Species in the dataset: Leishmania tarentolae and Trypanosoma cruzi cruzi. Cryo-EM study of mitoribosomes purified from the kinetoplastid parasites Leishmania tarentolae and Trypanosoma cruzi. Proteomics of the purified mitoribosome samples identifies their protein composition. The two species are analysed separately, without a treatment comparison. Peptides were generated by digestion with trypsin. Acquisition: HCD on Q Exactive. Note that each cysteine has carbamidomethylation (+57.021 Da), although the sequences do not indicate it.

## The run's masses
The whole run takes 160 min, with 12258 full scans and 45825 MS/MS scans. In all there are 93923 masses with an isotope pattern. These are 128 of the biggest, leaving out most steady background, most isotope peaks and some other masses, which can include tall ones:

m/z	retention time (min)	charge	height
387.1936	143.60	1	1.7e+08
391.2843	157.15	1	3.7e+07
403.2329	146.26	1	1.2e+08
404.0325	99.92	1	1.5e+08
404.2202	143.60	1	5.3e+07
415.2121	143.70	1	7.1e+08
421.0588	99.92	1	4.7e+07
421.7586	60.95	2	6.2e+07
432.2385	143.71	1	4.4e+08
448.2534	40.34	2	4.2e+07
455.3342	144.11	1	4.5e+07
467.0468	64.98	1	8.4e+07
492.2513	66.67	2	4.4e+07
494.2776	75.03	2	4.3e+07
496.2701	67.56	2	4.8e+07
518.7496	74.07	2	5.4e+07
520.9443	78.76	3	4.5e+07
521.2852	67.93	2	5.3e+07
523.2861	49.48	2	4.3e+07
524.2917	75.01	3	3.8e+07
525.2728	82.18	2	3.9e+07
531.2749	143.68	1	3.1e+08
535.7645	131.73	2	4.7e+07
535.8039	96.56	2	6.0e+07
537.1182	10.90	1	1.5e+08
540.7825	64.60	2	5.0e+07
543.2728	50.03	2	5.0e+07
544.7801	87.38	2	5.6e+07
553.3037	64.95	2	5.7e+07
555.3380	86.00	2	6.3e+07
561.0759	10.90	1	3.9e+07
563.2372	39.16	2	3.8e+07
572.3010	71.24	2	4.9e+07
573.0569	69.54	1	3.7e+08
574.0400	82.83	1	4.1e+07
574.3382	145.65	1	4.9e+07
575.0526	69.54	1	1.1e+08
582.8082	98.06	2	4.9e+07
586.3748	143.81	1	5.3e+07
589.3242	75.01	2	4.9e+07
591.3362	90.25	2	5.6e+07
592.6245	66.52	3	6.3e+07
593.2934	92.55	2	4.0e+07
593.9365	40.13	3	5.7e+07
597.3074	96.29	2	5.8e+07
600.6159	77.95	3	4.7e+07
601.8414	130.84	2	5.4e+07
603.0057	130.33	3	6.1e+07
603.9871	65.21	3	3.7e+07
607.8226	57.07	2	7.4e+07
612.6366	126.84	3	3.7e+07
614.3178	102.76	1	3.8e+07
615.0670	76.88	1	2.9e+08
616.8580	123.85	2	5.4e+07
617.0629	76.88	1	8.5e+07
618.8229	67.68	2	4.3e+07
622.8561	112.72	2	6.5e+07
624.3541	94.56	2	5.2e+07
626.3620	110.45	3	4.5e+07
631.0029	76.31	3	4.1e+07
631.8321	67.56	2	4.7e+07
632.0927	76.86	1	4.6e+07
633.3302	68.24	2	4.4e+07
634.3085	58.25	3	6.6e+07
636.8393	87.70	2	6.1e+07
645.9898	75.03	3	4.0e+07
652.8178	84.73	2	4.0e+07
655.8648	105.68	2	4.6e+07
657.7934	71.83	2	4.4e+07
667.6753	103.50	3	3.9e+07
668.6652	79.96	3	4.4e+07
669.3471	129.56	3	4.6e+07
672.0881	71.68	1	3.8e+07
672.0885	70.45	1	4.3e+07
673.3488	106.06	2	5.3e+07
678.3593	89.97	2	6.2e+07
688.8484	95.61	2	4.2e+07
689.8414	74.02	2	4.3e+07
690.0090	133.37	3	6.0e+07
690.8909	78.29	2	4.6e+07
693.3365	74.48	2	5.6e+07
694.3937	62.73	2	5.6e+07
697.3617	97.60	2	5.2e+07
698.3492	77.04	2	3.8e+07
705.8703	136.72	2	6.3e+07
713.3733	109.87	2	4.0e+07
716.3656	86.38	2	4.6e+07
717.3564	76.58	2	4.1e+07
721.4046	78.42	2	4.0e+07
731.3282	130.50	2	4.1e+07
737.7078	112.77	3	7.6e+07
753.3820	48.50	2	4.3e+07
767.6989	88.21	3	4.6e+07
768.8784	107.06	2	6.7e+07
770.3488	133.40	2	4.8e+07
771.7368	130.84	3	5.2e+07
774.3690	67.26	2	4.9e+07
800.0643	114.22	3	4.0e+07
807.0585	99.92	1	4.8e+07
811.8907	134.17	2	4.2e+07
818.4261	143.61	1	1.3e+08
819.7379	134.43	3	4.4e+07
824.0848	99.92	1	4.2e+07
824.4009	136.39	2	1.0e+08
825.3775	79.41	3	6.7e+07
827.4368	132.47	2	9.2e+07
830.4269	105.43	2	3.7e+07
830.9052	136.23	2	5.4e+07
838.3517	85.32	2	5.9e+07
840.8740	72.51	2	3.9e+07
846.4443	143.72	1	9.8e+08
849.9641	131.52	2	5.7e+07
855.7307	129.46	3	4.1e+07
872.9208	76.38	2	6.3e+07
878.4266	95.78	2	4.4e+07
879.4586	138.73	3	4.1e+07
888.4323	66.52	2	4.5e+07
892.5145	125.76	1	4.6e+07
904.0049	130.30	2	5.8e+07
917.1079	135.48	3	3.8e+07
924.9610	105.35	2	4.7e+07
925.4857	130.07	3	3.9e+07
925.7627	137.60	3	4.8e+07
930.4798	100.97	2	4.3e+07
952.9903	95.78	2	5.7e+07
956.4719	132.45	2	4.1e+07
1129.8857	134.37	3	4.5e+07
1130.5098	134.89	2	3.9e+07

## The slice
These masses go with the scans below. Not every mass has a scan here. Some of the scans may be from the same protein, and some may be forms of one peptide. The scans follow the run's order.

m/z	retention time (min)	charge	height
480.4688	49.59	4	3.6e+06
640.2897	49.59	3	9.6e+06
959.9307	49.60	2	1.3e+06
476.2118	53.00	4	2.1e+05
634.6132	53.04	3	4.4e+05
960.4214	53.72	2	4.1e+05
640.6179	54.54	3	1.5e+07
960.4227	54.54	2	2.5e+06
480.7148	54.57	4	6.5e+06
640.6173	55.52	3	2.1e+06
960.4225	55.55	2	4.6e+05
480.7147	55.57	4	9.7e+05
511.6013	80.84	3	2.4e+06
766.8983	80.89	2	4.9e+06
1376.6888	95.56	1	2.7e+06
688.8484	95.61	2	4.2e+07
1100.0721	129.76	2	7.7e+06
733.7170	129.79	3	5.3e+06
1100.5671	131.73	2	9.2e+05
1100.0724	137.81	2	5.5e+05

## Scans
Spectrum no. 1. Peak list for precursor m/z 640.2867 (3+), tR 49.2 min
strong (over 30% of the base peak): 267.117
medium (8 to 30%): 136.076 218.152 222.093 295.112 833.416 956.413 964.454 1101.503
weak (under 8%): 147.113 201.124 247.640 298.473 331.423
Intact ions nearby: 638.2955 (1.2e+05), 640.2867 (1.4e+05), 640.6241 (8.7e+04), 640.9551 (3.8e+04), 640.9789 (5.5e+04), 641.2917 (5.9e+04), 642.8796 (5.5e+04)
Annotated peaks: a2 267.117, immonium Y 136.076, b2 295.112, y12 1101.503, y11 964.454, y10 833.416, y2 218.152, y2-NH3 201.124, y1 147.113
Rank 1: MYADSIHHMGANGSGTAAK [very likely]

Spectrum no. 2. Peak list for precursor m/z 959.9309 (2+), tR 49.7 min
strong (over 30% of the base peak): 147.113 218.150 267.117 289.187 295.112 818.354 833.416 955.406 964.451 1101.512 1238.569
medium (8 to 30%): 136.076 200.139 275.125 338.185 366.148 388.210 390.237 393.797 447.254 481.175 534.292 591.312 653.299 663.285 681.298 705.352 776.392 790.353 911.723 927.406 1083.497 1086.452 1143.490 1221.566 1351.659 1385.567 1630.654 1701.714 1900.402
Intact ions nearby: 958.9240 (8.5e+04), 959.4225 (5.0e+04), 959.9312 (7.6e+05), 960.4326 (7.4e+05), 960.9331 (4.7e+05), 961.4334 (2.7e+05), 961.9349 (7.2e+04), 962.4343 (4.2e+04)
The same neutral mass as scan 1, at another charge and at about the same time. Recurring here: that scan's b2, y1, y2, y10, y11 and y12.
Annotated peaks: y12 1101.512, y11 964.451, y10 833.416, a2 267.117, b7 818.354, y3 289.187, y2 218.150, y13 1238.569, b8 955.406, y1 147.113, b2 295.112, b9 1086.452, a7 790.353, y7 591.312, y5 447.254, b4 481.175, b3 366.148, y8 705.352, int. HH 275.125, y9 776.392, y4 390.237, y2-H2O 200.139, b6-H2O 663.285, y12-H2O 1083.497, immonium Y 136.076, y14 1351.659, b16 1630.654, b17 1701.714, a6 653.299, b6 681.298, b13 1385.567, y6 534.292, int. IHH 388.210, int. SIH 338.185
Rank 1: MYADSIHHMGANGSGTAAK [near certain]

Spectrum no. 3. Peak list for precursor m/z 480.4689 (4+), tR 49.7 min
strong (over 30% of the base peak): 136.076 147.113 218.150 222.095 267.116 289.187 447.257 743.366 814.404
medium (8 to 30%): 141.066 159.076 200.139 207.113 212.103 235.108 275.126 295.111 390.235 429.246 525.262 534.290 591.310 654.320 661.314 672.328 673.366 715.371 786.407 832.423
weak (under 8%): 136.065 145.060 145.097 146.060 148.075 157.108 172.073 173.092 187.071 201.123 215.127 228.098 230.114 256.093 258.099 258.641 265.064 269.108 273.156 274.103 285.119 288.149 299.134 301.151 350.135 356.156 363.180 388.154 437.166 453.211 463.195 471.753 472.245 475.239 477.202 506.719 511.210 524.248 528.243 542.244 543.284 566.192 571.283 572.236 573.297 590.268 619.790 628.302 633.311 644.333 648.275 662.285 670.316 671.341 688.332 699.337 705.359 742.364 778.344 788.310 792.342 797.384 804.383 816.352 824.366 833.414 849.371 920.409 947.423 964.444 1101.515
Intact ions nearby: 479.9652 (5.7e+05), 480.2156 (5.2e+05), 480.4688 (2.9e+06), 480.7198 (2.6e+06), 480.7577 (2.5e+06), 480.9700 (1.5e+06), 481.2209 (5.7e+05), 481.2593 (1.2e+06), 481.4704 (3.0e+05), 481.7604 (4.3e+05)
The same neutral mass as scan 2, in a different charge state and at about the same time. Shared peaks include that scan's y4, y5, y6, y7, y8, y10, y11 and y12.
Annotated peaks: immonium Y 136.076, a2 267.116, y1 147.113, y2 218.150, y5 447.257, y3 289.187, int. YA-CO 207.113, y7 591.310, y4 390.235, b2 295.111, y2-H2O 200.139, int. GTA-H2O 212.103, int. GT-H2O 141.066, y6 534.290, int. YA 235.108, y5-H2O 429.246, int. GT 159.076, int. HH 275.126, y10 833.414, int. AD 187.071, int. ADS 274.103, int. HM 269.108, int. GTA 230.114, y5-H2O++ 215.127, y2-NH3 201.123, y7-H2O 573.297, int. YAD 350.135, y12 1101.515, int. DSIH 453.211, int. GTAA 301.151, y8-NH3 688.332, y8 705.359, y11 964.444, y11-NH3 947.423, int. TA 173.092, y6-H2O++ 258.641, b10++ 572.236, y3++ 145.097, int. GS 145.060, int. ADS-H2O 256.093, y13++ 619.790, int. SIHH 475.239, int. YADS 437.166, int. NG 172.073
Rank 1: MYADSIHHMGANGSGTAAK [near certain]

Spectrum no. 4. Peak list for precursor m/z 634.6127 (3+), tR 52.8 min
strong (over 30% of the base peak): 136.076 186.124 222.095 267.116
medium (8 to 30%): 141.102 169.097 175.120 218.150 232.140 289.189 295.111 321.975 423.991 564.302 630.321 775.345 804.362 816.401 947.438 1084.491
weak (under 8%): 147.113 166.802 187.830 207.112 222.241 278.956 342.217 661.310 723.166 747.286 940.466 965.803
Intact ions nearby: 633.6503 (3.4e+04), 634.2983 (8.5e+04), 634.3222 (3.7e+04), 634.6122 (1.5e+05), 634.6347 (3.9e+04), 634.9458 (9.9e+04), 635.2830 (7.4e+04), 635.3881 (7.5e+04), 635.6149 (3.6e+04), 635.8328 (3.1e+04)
Annotated peaks: a2 267.116, immonium Y 136.076, y10 816.401, y12 1084.491, y11 947.438, y2 218.150, y17++ 804.362, b2 295.111, y3 289.189, y1 147.113
Rank 1: MYADSIHHMGAN(-17.03)GSGTAAK [long shot]

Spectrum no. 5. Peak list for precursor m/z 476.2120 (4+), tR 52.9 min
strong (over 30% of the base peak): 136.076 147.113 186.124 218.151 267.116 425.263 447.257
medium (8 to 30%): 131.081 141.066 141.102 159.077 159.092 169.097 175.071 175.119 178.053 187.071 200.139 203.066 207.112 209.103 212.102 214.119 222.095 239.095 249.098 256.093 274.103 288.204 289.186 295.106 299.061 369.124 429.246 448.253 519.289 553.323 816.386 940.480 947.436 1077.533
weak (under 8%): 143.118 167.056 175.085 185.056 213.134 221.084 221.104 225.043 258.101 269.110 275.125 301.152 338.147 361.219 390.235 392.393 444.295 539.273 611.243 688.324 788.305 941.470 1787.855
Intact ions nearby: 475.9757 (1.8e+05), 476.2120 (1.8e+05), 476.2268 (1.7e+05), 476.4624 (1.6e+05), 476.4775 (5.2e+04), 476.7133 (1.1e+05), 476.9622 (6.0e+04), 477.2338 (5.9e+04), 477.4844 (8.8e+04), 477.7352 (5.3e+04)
Compared with scan 1, the neutral mass is about 17.02 Da lighter. Shared peaks include that scan's y1 and y2. Moved by the same mass: scan 1's y10 to 816.386, y11 to 947.436.
Annotated peaks: immonium Y 136.076, a2 267.116, y5 447.257, y2 218.151, y1 147.113, y3 289.186, int. ADS-H2O 256.093, y5-H2O 429.246, y10 816.386, int. ADS 274.103, y2-H2O 200.139, y11 947.436, y4 390.235, y8 688.324, int. GTAA 301.152
Rank 1: MYADSIHHMGAN(-17.03)GSGTAAK [likely]

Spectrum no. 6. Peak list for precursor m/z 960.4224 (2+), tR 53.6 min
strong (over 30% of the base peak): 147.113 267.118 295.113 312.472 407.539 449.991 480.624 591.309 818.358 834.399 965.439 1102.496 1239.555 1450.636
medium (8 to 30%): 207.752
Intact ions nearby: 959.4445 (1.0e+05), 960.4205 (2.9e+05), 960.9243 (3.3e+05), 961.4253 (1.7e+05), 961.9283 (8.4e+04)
Relative to scan 2, this peptide measures about 0.98 Da heavier. Recurring here: that scan's b2, b7, y1 and y7. Moved by the same mass: scan 2's y10 to 834.399, y11 to 965.439, y12 to 1102.496, y13 to 1239.555.
Annotated peaks: y11 965.439, y7 591.309, a2 267.118, y12 1102.496, y13 1239.555, y10 834.399, b7 818.358, y1 147.113, b2 295.113
Rank 1: MYADSIHHMGAN(+0.98)GSGTAAK [very likely]

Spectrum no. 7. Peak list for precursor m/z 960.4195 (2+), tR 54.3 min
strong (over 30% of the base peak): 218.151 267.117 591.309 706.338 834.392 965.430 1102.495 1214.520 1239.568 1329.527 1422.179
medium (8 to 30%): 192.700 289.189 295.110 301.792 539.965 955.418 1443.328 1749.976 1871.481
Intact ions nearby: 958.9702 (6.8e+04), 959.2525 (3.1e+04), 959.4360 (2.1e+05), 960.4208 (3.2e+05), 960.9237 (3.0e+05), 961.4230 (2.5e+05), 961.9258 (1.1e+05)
Same precursor as scan 6. Shared peaks include scan 6's b2, y7, y10, y11, y12 and y13.
Annotated peaks: y7 591.309, y12 1102.495, y8 706.338, a2 267.117, y11 965.430, y13 1239.568, y2 218.151, b11 1214.520, y10 834.392, b12 1329.527, b8 955.418, b2 295.110, y3 289.189
Rank 1: MYADSIHHMGAN(+0.98)GSGTAAK [near certain]

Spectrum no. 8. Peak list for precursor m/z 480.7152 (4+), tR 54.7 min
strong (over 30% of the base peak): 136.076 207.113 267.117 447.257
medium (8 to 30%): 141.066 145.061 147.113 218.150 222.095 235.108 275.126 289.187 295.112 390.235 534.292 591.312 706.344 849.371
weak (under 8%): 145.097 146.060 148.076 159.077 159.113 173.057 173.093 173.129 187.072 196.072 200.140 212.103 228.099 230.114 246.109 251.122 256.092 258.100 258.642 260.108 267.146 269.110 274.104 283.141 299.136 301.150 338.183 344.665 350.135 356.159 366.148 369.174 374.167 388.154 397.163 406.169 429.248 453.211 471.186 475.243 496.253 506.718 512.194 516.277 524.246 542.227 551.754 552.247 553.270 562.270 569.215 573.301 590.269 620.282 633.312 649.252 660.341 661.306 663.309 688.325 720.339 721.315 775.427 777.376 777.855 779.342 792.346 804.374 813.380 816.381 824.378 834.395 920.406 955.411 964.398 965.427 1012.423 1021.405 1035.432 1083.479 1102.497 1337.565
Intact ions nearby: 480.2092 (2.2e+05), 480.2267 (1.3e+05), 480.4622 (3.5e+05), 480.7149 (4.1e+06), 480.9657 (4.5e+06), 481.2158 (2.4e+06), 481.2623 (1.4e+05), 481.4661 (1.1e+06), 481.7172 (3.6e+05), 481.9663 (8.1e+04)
The same neutral mass as scan 6, in a different charge state. Recurring here: scan 6's b2, y1, y7, y10, y11 and y12.
Annotated peaks: immonium Y 136.076, a2 267.117, y5 447.257, int. YA-CO 207.113, y7 591.312, y1 147.113, y2 218.150, y3 289.187, y6 534.292, y8 706.344, b2 295.112, int. GS 145.061, int. YA 235.108, y4 390.235, int. GT-H2O 141.066, int. HH 275.126, int. GTA-H2O 212.103, y10 834.395, int. AD 187.072, y5-H2O 429.248, y12 1102.497, y11 965.427, int. GT 159.077, y7-H2O 573.301, y16++ 777.855, y8-H2O 688.325, int. YAD 350.135, int. DSIH 453.211, int. ADS 274.104, b3 366.148, y13++ 620.282, y10-H2O 816.381, y2-H2O 200.140, int. SIH 338.183, y6-H2O++ 258.642, int. N(+0.98)G 173.057, y6-H2O 516.277, int. SGT-H2O 228.099, int. GTA 230.114, int. SIHH 475.243, int. TA 173.093, int. GTAA 301.150, int. SGT 246.109, y12++ 551.754, y17++ 813.380, b8 955.411, y15++ 720.339, y9 777.376, y17-H2O++ 804.374, y8-H2O++ 344.665, int. ADS-H2O 256.092, y3++ 145.097, int. HHM 406.169, int. MGA 260.108
Rank 1: MYADSIHHMGAN(+0.98)GSGTAAK [near certain]

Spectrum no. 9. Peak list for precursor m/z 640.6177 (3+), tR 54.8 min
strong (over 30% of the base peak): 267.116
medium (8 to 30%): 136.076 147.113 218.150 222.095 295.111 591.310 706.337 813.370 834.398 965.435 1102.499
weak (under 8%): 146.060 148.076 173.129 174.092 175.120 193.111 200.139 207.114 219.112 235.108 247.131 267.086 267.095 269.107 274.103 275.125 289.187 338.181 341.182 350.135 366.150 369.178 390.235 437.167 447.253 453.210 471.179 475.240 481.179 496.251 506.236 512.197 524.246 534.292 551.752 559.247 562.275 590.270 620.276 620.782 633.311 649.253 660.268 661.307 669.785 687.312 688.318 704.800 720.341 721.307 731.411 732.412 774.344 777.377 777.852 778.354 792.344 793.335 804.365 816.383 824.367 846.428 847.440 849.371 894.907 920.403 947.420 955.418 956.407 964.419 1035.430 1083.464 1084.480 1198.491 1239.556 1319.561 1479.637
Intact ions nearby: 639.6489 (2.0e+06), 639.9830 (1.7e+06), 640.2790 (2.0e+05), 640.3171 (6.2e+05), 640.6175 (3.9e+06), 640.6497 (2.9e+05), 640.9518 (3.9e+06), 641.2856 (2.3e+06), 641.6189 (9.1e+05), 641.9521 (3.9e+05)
Same neutral mass as scan 8, at another charge and at about the same time. Shared peaks include that scan's y10, y11, y12, y12++, y13++, y15++, y16++ and y17++.
Annotated peaks: a2 267.116, immonium Y 136.076, b2 295.111, y7 591.310, y10 834.398, y11 965.435, y12 1102.499, y8 706.337, y17++ 813.370, y2 218.150, y1 147.113, y3 289.187, int. YA-CO 207.114, int. HH 275.125, b3 366.150, y18++ 894.907, int. HM 269.107, y13++ iso1 620.782, y13++ 620.276, y15++ 720.341, y16++ iso1 778.354, int. YA 235.108, int. YAD 350.135, y13 1239.556, y5 447.253, b8 955.418, y9 777.377, y16++ 777.852, int. DSIH 453.210, y4 390.235, y8-H2O 688.318, y6 534.292, int. ADS 274.103, y12++ 551.752, y2-H2O 200.139, y12-H2O 1084.480, int. SIH 338.181, y17-H2O++ 804.365, y11-H2O 947.420, int. SIHH 475.240, int. YADS 437.167, y10-H2O 816.383, int. HH-CO 247.131, b4 481.179
Rank 1: MYADSIHHMGAN(+0.98)GSGTAAK [near certain]

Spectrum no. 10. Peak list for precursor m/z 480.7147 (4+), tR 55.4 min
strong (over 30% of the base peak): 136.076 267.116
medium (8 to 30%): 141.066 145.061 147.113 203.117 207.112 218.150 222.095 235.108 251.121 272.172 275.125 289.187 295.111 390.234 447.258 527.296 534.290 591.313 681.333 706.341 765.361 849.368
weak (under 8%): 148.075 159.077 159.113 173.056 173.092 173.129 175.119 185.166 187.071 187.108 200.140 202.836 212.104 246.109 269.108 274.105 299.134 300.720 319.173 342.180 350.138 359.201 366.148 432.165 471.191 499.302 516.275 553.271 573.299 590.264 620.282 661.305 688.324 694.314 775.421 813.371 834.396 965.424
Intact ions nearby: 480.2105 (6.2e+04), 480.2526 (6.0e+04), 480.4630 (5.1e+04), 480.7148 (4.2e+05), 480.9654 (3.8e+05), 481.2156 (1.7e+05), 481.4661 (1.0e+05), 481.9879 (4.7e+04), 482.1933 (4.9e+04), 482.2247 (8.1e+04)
Same neutral mass as scan 6, at another charge, but 2 min later. Recurring here: that scan's b2, y1, y7 and y10.
Annotated peaks: immonium Y 136.076, a2 267.116, int. YA-CO 207.112, y5 447.258, y1 147.113, y7 591.313, y3 289.187, y2 218.150, y6 534.290, y8 706.341, y4 390.234, int. GT-H2O 141.066, int. GS 145.061, b2 295.111, int. HH 275.125, int. YA 235.108, y10 834.396, y7-H2O 573.299, int. GT 159.077, y4-NH3++ 187.108, int. N(+0.98)G 173.056, y6-H2O 516.275, y13++ 620.282, int. YAD 350.138, y2-H2O 200.140, int. HM 269.108, int. TA 173.092, y8-H2O 688.324, int. AD 187.071, y17++ 813.371, int. ADS 274.105, b3 366.148, int. SGT 246.109
Rank 1: MYADSIHHMGAN(+0.98)GSGTAAK [near certain]

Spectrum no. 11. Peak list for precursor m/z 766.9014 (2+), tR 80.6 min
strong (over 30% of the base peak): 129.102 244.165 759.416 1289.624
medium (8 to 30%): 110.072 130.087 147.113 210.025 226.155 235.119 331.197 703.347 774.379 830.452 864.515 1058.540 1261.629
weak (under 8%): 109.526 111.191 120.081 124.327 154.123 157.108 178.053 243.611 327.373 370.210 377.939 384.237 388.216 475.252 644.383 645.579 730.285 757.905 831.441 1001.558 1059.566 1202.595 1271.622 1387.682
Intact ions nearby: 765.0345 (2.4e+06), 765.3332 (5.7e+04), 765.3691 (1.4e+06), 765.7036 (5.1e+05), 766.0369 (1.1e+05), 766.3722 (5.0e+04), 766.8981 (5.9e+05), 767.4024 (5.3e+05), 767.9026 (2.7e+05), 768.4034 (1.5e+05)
Annotated peaks: y2 244.165, y1-H2O 129.102, b7 759.416, b13 1289.624, b8 830.452, y1 147.113, y8 774.379, a13 1261.629, y2-H2O 226.155, y3 331.197, y1-NH3 130.087, y7 703.347, b10 1058.540, immonium F 120.081, b13-H2O 1271.622, y5 475.252, b12 1202.595, y4-H2O 370.210, b4 384.237, b6 644.383, parent-H2O++ 757.905, y4 388.216
Rank 1: RGAVFLDAPMSGSPK [near certain]

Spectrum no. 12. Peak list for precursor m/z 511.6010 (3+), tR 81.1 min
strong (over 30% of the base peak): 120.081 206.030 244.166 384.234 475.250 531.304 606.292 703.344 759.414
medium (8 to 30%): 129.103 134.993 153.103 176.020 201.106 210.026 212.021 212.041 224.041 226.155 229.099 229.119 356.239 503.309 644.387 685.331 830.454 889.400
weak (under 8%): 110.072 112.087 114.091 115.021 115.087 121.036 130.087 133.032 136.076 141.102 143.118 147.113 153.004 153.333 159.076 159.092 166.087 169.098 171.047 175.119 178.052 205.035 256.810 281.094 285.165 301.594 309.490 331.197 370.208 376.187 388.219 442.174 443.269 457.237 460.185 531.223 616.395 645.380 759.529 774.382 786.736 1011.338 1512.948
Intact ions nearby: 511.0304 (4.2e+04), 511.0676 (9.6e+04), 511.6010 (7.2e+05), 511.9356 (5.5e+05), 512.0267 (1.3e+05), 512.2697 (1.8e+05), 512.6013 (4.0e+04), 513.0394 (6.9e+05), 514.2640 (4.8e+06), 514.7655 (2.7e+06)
The same neutral mass as scan 11, at another charge. The peaks in common include that scan's b8, y1, y2, y3, y4, y5, y7 and y8.
Annotated peaks: b7 759.414, b5 531.304, immonium F 120.081, y7 703.344, y2 244.166, b4 384.234, y5 475.250, y6 606.292, int. PM-CO 201.106, b8 830.454, y1-H2O 129.103, a5 503.309, y9 889.400, int. LD 229.119, b6 644.387, y2-H2O 226.155, a4 356.239, int. PM 229.099, y7-H2O 685.331, y8 774.382, y4-H2O 370.208, int. AP 169.098, a6 616.395, y3 331.197, y1-NH3 130.087, int. PMSGS 460.185, y5-H2O 457.237, int. FLD 376.187, y4 388.219, y1 147.113, b3 285.165, immonium R-NH3 112.087, int. AP-CO 141.102
Rank 1: RGAVFLDAPMSGSPK [near certain]

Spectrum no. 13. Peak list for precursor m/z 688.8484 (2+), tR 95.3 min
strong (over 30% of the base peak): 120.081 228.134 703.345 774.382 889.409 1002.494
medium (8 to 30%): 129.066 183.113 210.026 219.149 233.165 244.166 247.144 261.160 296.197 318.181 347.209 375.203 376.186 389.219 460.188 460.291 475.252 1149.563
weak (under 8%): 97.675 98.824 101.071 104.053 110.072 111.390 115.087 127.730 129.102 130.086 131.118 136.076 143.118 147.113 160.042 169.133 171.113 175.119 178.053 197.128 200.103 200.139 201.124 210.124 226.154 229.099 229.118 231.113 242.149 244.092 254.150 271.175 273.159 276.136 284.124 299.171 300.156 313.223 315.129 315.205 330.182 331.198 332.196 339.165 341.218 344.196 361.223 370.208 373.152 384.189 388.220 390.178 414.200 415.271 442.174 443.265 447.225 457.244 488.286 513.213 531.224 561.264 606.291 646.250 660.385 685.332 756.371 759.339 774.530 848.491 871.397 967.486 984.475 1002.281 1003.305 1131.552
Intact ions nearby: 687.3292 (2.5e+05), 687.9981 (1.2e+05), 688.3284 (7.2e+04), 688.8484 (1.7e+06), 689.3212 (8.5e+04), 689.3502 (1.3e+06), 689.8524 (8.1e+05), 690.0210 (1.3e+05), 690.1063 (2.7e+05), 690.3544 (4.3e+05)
Compared with scan 12, this peptide measures about 156.10 Da lighter. Shared peaks include scan 12's y2, y3, y4, y5, y6, y7, y8 and y9. Shifted by that mass: scan 12's b3 to 129.066 (b2 here), b4 to 228.134 (b3 here), b5 to 375.203 (b4 here), b6 to 488.286 (b5 here).
Annotated peaks: b3 228.134, y9 889.409, y7 703.345, immonium F 120.081, y10 1002.494, y8 774.382, y11 1149.563, int. FL-CO 233.165, y2 244.166, b4 375.203, int. VF-CO 219.149, int. VF 247.144, int. FLD 376.186, a4 347.209, int. FL 261.160, y5 475.252, int. PMSGS 460.188, int. AVF 318.181, a5 460.291, b2 129.066, y4 388.220, y1-H2O 129.102, y3 331.198, y9-H2O 871.397, a2 101.071, y7-H2O 685.332, y1 147.113, a3 200.139, y2-H2O 226.154, immonium M 104.053, y4-H2O 370.208, y8-H2O 756.371, b5 488.286, int. AV 171.113, y11-H2O 1131.552, y10-H2O 984.475, int. DAP 284.124, int. PM 229.099, y6 606.291, y5-H2O 457.244, int. FLDA 447.225, int. PMSG 373.152, int. AV-CO 143.118, int. LD-CO 201.124, int. LDA 300.156, int. LD 229.118, y1-NH3 130.086, b3-H2O 210.124
Rank 1: GAVFLDAPMSGSPK [near certain]

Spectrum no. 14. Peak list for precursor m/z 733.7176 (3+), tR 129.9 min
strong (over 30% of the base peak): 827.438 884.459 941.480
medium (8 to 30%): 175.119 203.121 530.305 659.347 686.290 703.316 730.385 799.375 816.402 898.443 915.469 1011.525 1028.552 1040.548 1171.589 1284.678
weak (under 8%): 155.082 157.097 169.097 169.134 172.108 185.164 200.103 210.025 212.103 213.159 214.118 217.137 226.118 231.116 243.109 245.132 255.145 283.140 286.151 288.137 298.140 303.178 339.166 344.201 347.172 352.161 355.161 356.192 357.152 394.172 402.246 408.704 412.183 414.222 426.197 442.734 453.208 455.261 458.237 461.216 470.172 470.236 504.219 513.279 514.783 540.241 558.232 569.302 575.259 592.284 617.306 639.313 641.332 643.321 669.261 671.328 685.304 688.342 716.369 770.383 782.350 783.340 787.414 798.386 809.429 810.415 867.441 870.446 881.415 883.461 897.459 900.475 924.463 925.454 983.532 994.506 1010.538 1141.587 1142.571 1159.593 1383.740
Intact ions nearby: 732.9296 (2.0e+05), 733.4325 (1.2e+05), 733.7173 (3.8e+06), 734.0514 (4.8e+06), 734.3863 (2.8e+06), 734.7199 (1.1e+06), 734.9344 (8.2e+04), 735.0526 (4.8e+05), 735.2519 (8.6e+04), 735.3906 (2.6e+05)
Annotated peaks: y9 941.480, y7 827.438, y8 884.459, y10 1040.548, b8 915.469, b8-NH3 898.443, y4 530.305, b7 816.402, y11 1171.589, y5 659.347, b7-NH3 799.375, b6 703.316, y6 730.385, b9 1028.552, b6-NH3 686.290, y1 175.119, b9-NH3 1011.525, y12 1284.678, int. MV-CO 203.121, y2 303.178, int. LM 245.132, y3 402.246, int. LM-CO 217.137, b7-H2O 798.386, b5 575.259, int. GP 155.082, b8-H2O 897.459, int. PA 169.097, b9-H2O 1010.538, y7++ 414.222, int. MV 231.116, b5-NH3 558.232, b6-H2O 685.304, int. GGP 212.103, int. MVG 288.137, int. LV 213.159, b10-NH3 1142.571, b10 1159.593, int. PAE 298.140, int. PAEQ 426.197, int. GPA 226.118, y7-NH3 810.415, b4 461.216, int. VGG 214.118, int. VG 157.097, int. NNQL 470.236, int. NNQ 357.152, y2-NH3 286.151, int. VLM 344.201, y5-H2O 641.332, int. NQ 243.109, a2 172.108, b10-H2O 1141.587, int. GGPA 283.140, b2 200.103, y4-NH3 513.279, b3 347.172, y8++ 442.734, int. FNNQ 504.219, int. LV-CO 185.164, int. NQLV 455.261, y13 1383.740, int. NQL 356.192, int. GPAE 355.161, y7-H2O 809.429
Rank 1: QAFNNQLVLMVGGPAEQVQR [near certain]

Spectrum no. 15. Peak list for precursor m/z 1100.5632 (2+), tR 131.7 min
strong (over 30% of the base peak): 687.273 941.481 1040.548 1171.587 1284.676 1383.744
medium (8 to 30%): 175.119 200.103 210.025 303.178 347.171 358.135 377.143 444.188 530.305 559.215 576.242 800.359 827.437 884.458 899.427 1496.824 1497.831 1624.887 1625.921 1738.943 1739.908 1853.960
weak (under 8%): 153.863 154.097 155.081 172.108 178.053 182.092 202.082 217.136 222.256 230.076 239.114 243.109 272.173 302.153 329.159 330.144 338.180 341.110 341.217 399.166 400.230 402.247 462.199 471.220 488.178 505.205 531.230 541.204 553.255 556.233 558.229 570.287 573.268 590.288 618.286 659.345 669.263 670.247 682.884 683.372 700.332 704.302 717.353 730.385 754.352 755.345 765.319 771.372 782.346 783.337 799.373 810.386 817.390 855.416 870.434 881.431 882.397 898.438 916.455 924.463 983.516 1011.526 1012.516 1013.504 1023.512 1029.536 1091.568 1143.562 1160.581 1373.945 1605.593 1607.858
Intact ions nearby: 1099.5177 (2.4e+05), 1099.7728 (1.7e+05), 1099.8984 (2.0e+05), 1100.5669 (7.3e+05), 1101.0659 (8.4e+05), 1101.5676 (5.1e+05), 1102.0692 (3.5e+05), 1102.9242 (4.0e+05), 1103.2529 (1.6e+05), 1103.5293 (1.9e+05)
Against scan 14, this peptide measures about 0.98 Da heavier. Shared peaks include that scan's y6, y7, y8, y9, y10, y11, y12 and y13. Moved by the same mass: scan 14's b4 to 462.199, b5 to 576.242, b6 to 704.302, b7 to 817.390, b8 to 916.455.
Annotated peaks: y9 941.481, y12 1284.676, y10 1040.548, y11 1171.587, y13 1383.744, b6-NH3 687.273, b7-NH3 800.359, y8 884.458, y1 175.119, y7 827.437, b3 347.171, y14 iso1 1497.831, y14 1496.824, b2 200.103, b4-H2O 444.188, y4 530.305, b5-NH3 559.215, b8-NH3 899.427, y16 1738.943, y17 1853.960, b5 576.242, y15 1624.887, int. FN(+0.98)N 377.143, y2 303.178, int. N(+0.98)NQ 358.135, int. FN(+0.98)NQ 505.205, b9-NH3 1012.516, b3-NH3 330.144, b8 916.455, b5-H2O 558.229, a2 172.108, b2-H2O 182.092, int. GP 155.081, int. N(+0.98)NQL 471.220, y3 402.247, int. QLV 341.217, y5 659.345, int. N(+0.98)N 230.076, b9-H2O 1011.526, b7-H2O 799.373, b6 704.302, int. NQ 243.109, b8-H2O 898.438, b3-H2O 329.159, b7 817.390, int. N(+0.98)N-CO 202.082, y9-NH3 924.463, y13-H2O++ 683.372, y15-NH3 1607.858, b4 462.199, b9 1029.536, b10 1160.581, b10-NH3 1143.562, parent-H2O++ 1091.568, y6 730.385
Rank 1: QAFN(+0.98)NQLVLMVGGPAEQVQR [likely] / QAFNN(+0.98)QLVLMVGGPAEQVQR [long shot]
Too few site-determining ions to place the modification firmly.

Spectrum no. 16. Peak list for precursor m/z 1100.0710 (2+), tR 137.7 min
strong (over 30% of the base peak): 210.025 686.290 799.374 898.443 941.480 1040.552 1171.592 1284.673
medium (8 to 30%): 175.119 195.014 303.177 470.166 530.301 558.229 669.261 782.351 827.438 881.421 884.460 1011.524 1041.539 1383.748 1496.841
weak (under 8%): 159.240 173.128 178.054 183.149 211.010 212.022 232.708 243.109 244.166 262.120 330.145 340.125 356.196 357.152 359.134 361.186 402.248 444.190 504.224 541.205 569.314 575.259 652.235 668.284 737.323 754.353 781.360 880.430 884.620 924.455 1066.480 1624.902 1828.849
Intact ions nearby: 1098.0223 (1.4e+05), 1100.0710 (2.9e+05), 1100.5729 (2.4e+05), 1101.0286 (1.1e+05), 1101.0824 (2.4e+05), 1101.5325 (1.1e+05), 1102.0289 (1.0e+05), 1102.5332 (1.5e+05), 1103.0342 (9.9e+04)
The same neutral mass as scan 14, in a different charge state, but 8 min later. Recurring here: scan 14's y4, y7, y8, y9, y10, y11, y12 and y13.
Annotated peaks: y9 941.480, b7-NH3 799.374, b6-NH3 686.290, y12 1284.673, y11 1171.592, y10 1040.552, b8-NH3 898.443, y8 884.460, y13 1383.748, b5-NH3 558.229, y7 827.438, y1 175.119, y4 530.301, y14 1496.841, b9-NH3 1011.524, y2 303.177, b5 575.259, y3 402.248, b4-NH3 444.190, int. FNNQ 504.224, int. NQ 243.109, b3-NH3 330.145, y9-NH3 924.455, int. NQL 356.196, int. NNQ 357.152, y15 1624.902, int. FN 262.120
Rank 1: QAFNNQLVLMVGGPAEQVQR [near certain]

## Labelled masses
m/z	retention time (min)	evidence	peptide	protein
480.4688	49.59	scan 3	MYADSIHHMGANGSGTAAK	Dehydrogenase-like protein (A0A640KNF0)
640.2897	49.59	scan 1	MYADSIHHMGANGSGTAAK	Dehydrogenase-like protein (A0A640KNF0)
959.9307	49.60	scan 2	MYADSIHHMGANGSGTAAK	Dehydrogenase-like protein (A0A640KNF0)
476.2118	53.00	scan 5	MYADSIHHMGAN(-17.03)GSGTAAK (uncertain)	Dehydrogenase-like protein (A0A640KNF0), if the peptide is right
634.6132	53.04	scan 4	MYADSIHHMGAN(-17.03)GSGTAAK (only a guess)	Dehydrogenase-like protein (A0A640KNF0), if the peptide is right
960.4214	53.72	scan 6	MYADSIHHMGAN(+0.98)GSGTAAK	Dehydrogenase-like protein (A0A640KNF0)
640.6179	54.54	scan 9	MYADSIHHMGAN(+0.98)GSGTAAK	Dehydrogenase-like protein (A0A640KNF0)
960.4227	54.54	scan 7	MYADSIHHMGAN(+0.98)GSGTAAK	Dehydrogenase-like protein (A0A640KNF0)
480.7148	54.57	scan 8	MYADSIHHMGAN(+0.98)GSGTAAK	Dehydrogenase-like protein (A0A640KNF0)
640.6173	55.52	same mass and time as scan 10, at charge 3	MYADSIHHMGAN(+0.98)GSGTAAK	Dehydrogenase-like protein (A0A640KNF0)
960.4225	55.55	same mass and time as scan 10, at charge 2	MYADSIHHMGAN(+0.98)GSGTAAK	Dehydrogenase-like protein (A0A640KNF0)
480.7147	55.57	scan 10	MYADSIHHMGAN(+0.98)GSGTAAK	Dehydrogenase-like protein (A0A640KNF0)
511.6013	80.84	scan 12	RGAVFLDAPMSGSPK	Dehydrogenase-like protein (A0A640KNF0)
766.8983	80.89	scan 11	RGAVFLDAPMSGSPK	Dehydrogenase-like protein (A0A640KNF0)
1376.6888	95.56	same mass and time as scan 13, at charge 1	GAVFLDAPMSGSPK	Dehydrogenase-like protein (A0A640KNF0)
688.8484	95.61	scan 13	GAVFLDAPMSGSPK	Dehydrogenase-like protein (A0A640KNF0)
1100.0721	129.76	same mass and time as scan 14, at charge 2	QAFNNQLVLMVGGPAEQVQR	Dehydrogenase-like protein (A0A640KNF0)
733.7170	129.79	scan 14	QAFNNQLVLMVGGPAEQVQR	Dehydrogenase-like protein (A0A640KNF0)
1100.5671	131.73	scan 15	QAFN(+0.98)NQLVLMVGGPAEQVQR (site uncertain)	Dehydrogenase-like protein (A0A640KNF0)
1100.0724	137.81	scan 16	QAFNNQLVLMVGGPAEQVQR	Dehydrogenase-like protein (A0A640KNF0)

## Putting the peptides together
- Scans 1, 2, 3, 6, 7, 8, 9, 10, 11, 12, 13, 14, 15 and 16: 4 peptides of Dehydrogenase-like protein (LtaPh_2510800, A0A640KNF0). These scans cover residues 130-164 and 171-189 of its 350 residues. Scans 4 and 5 may belong here too.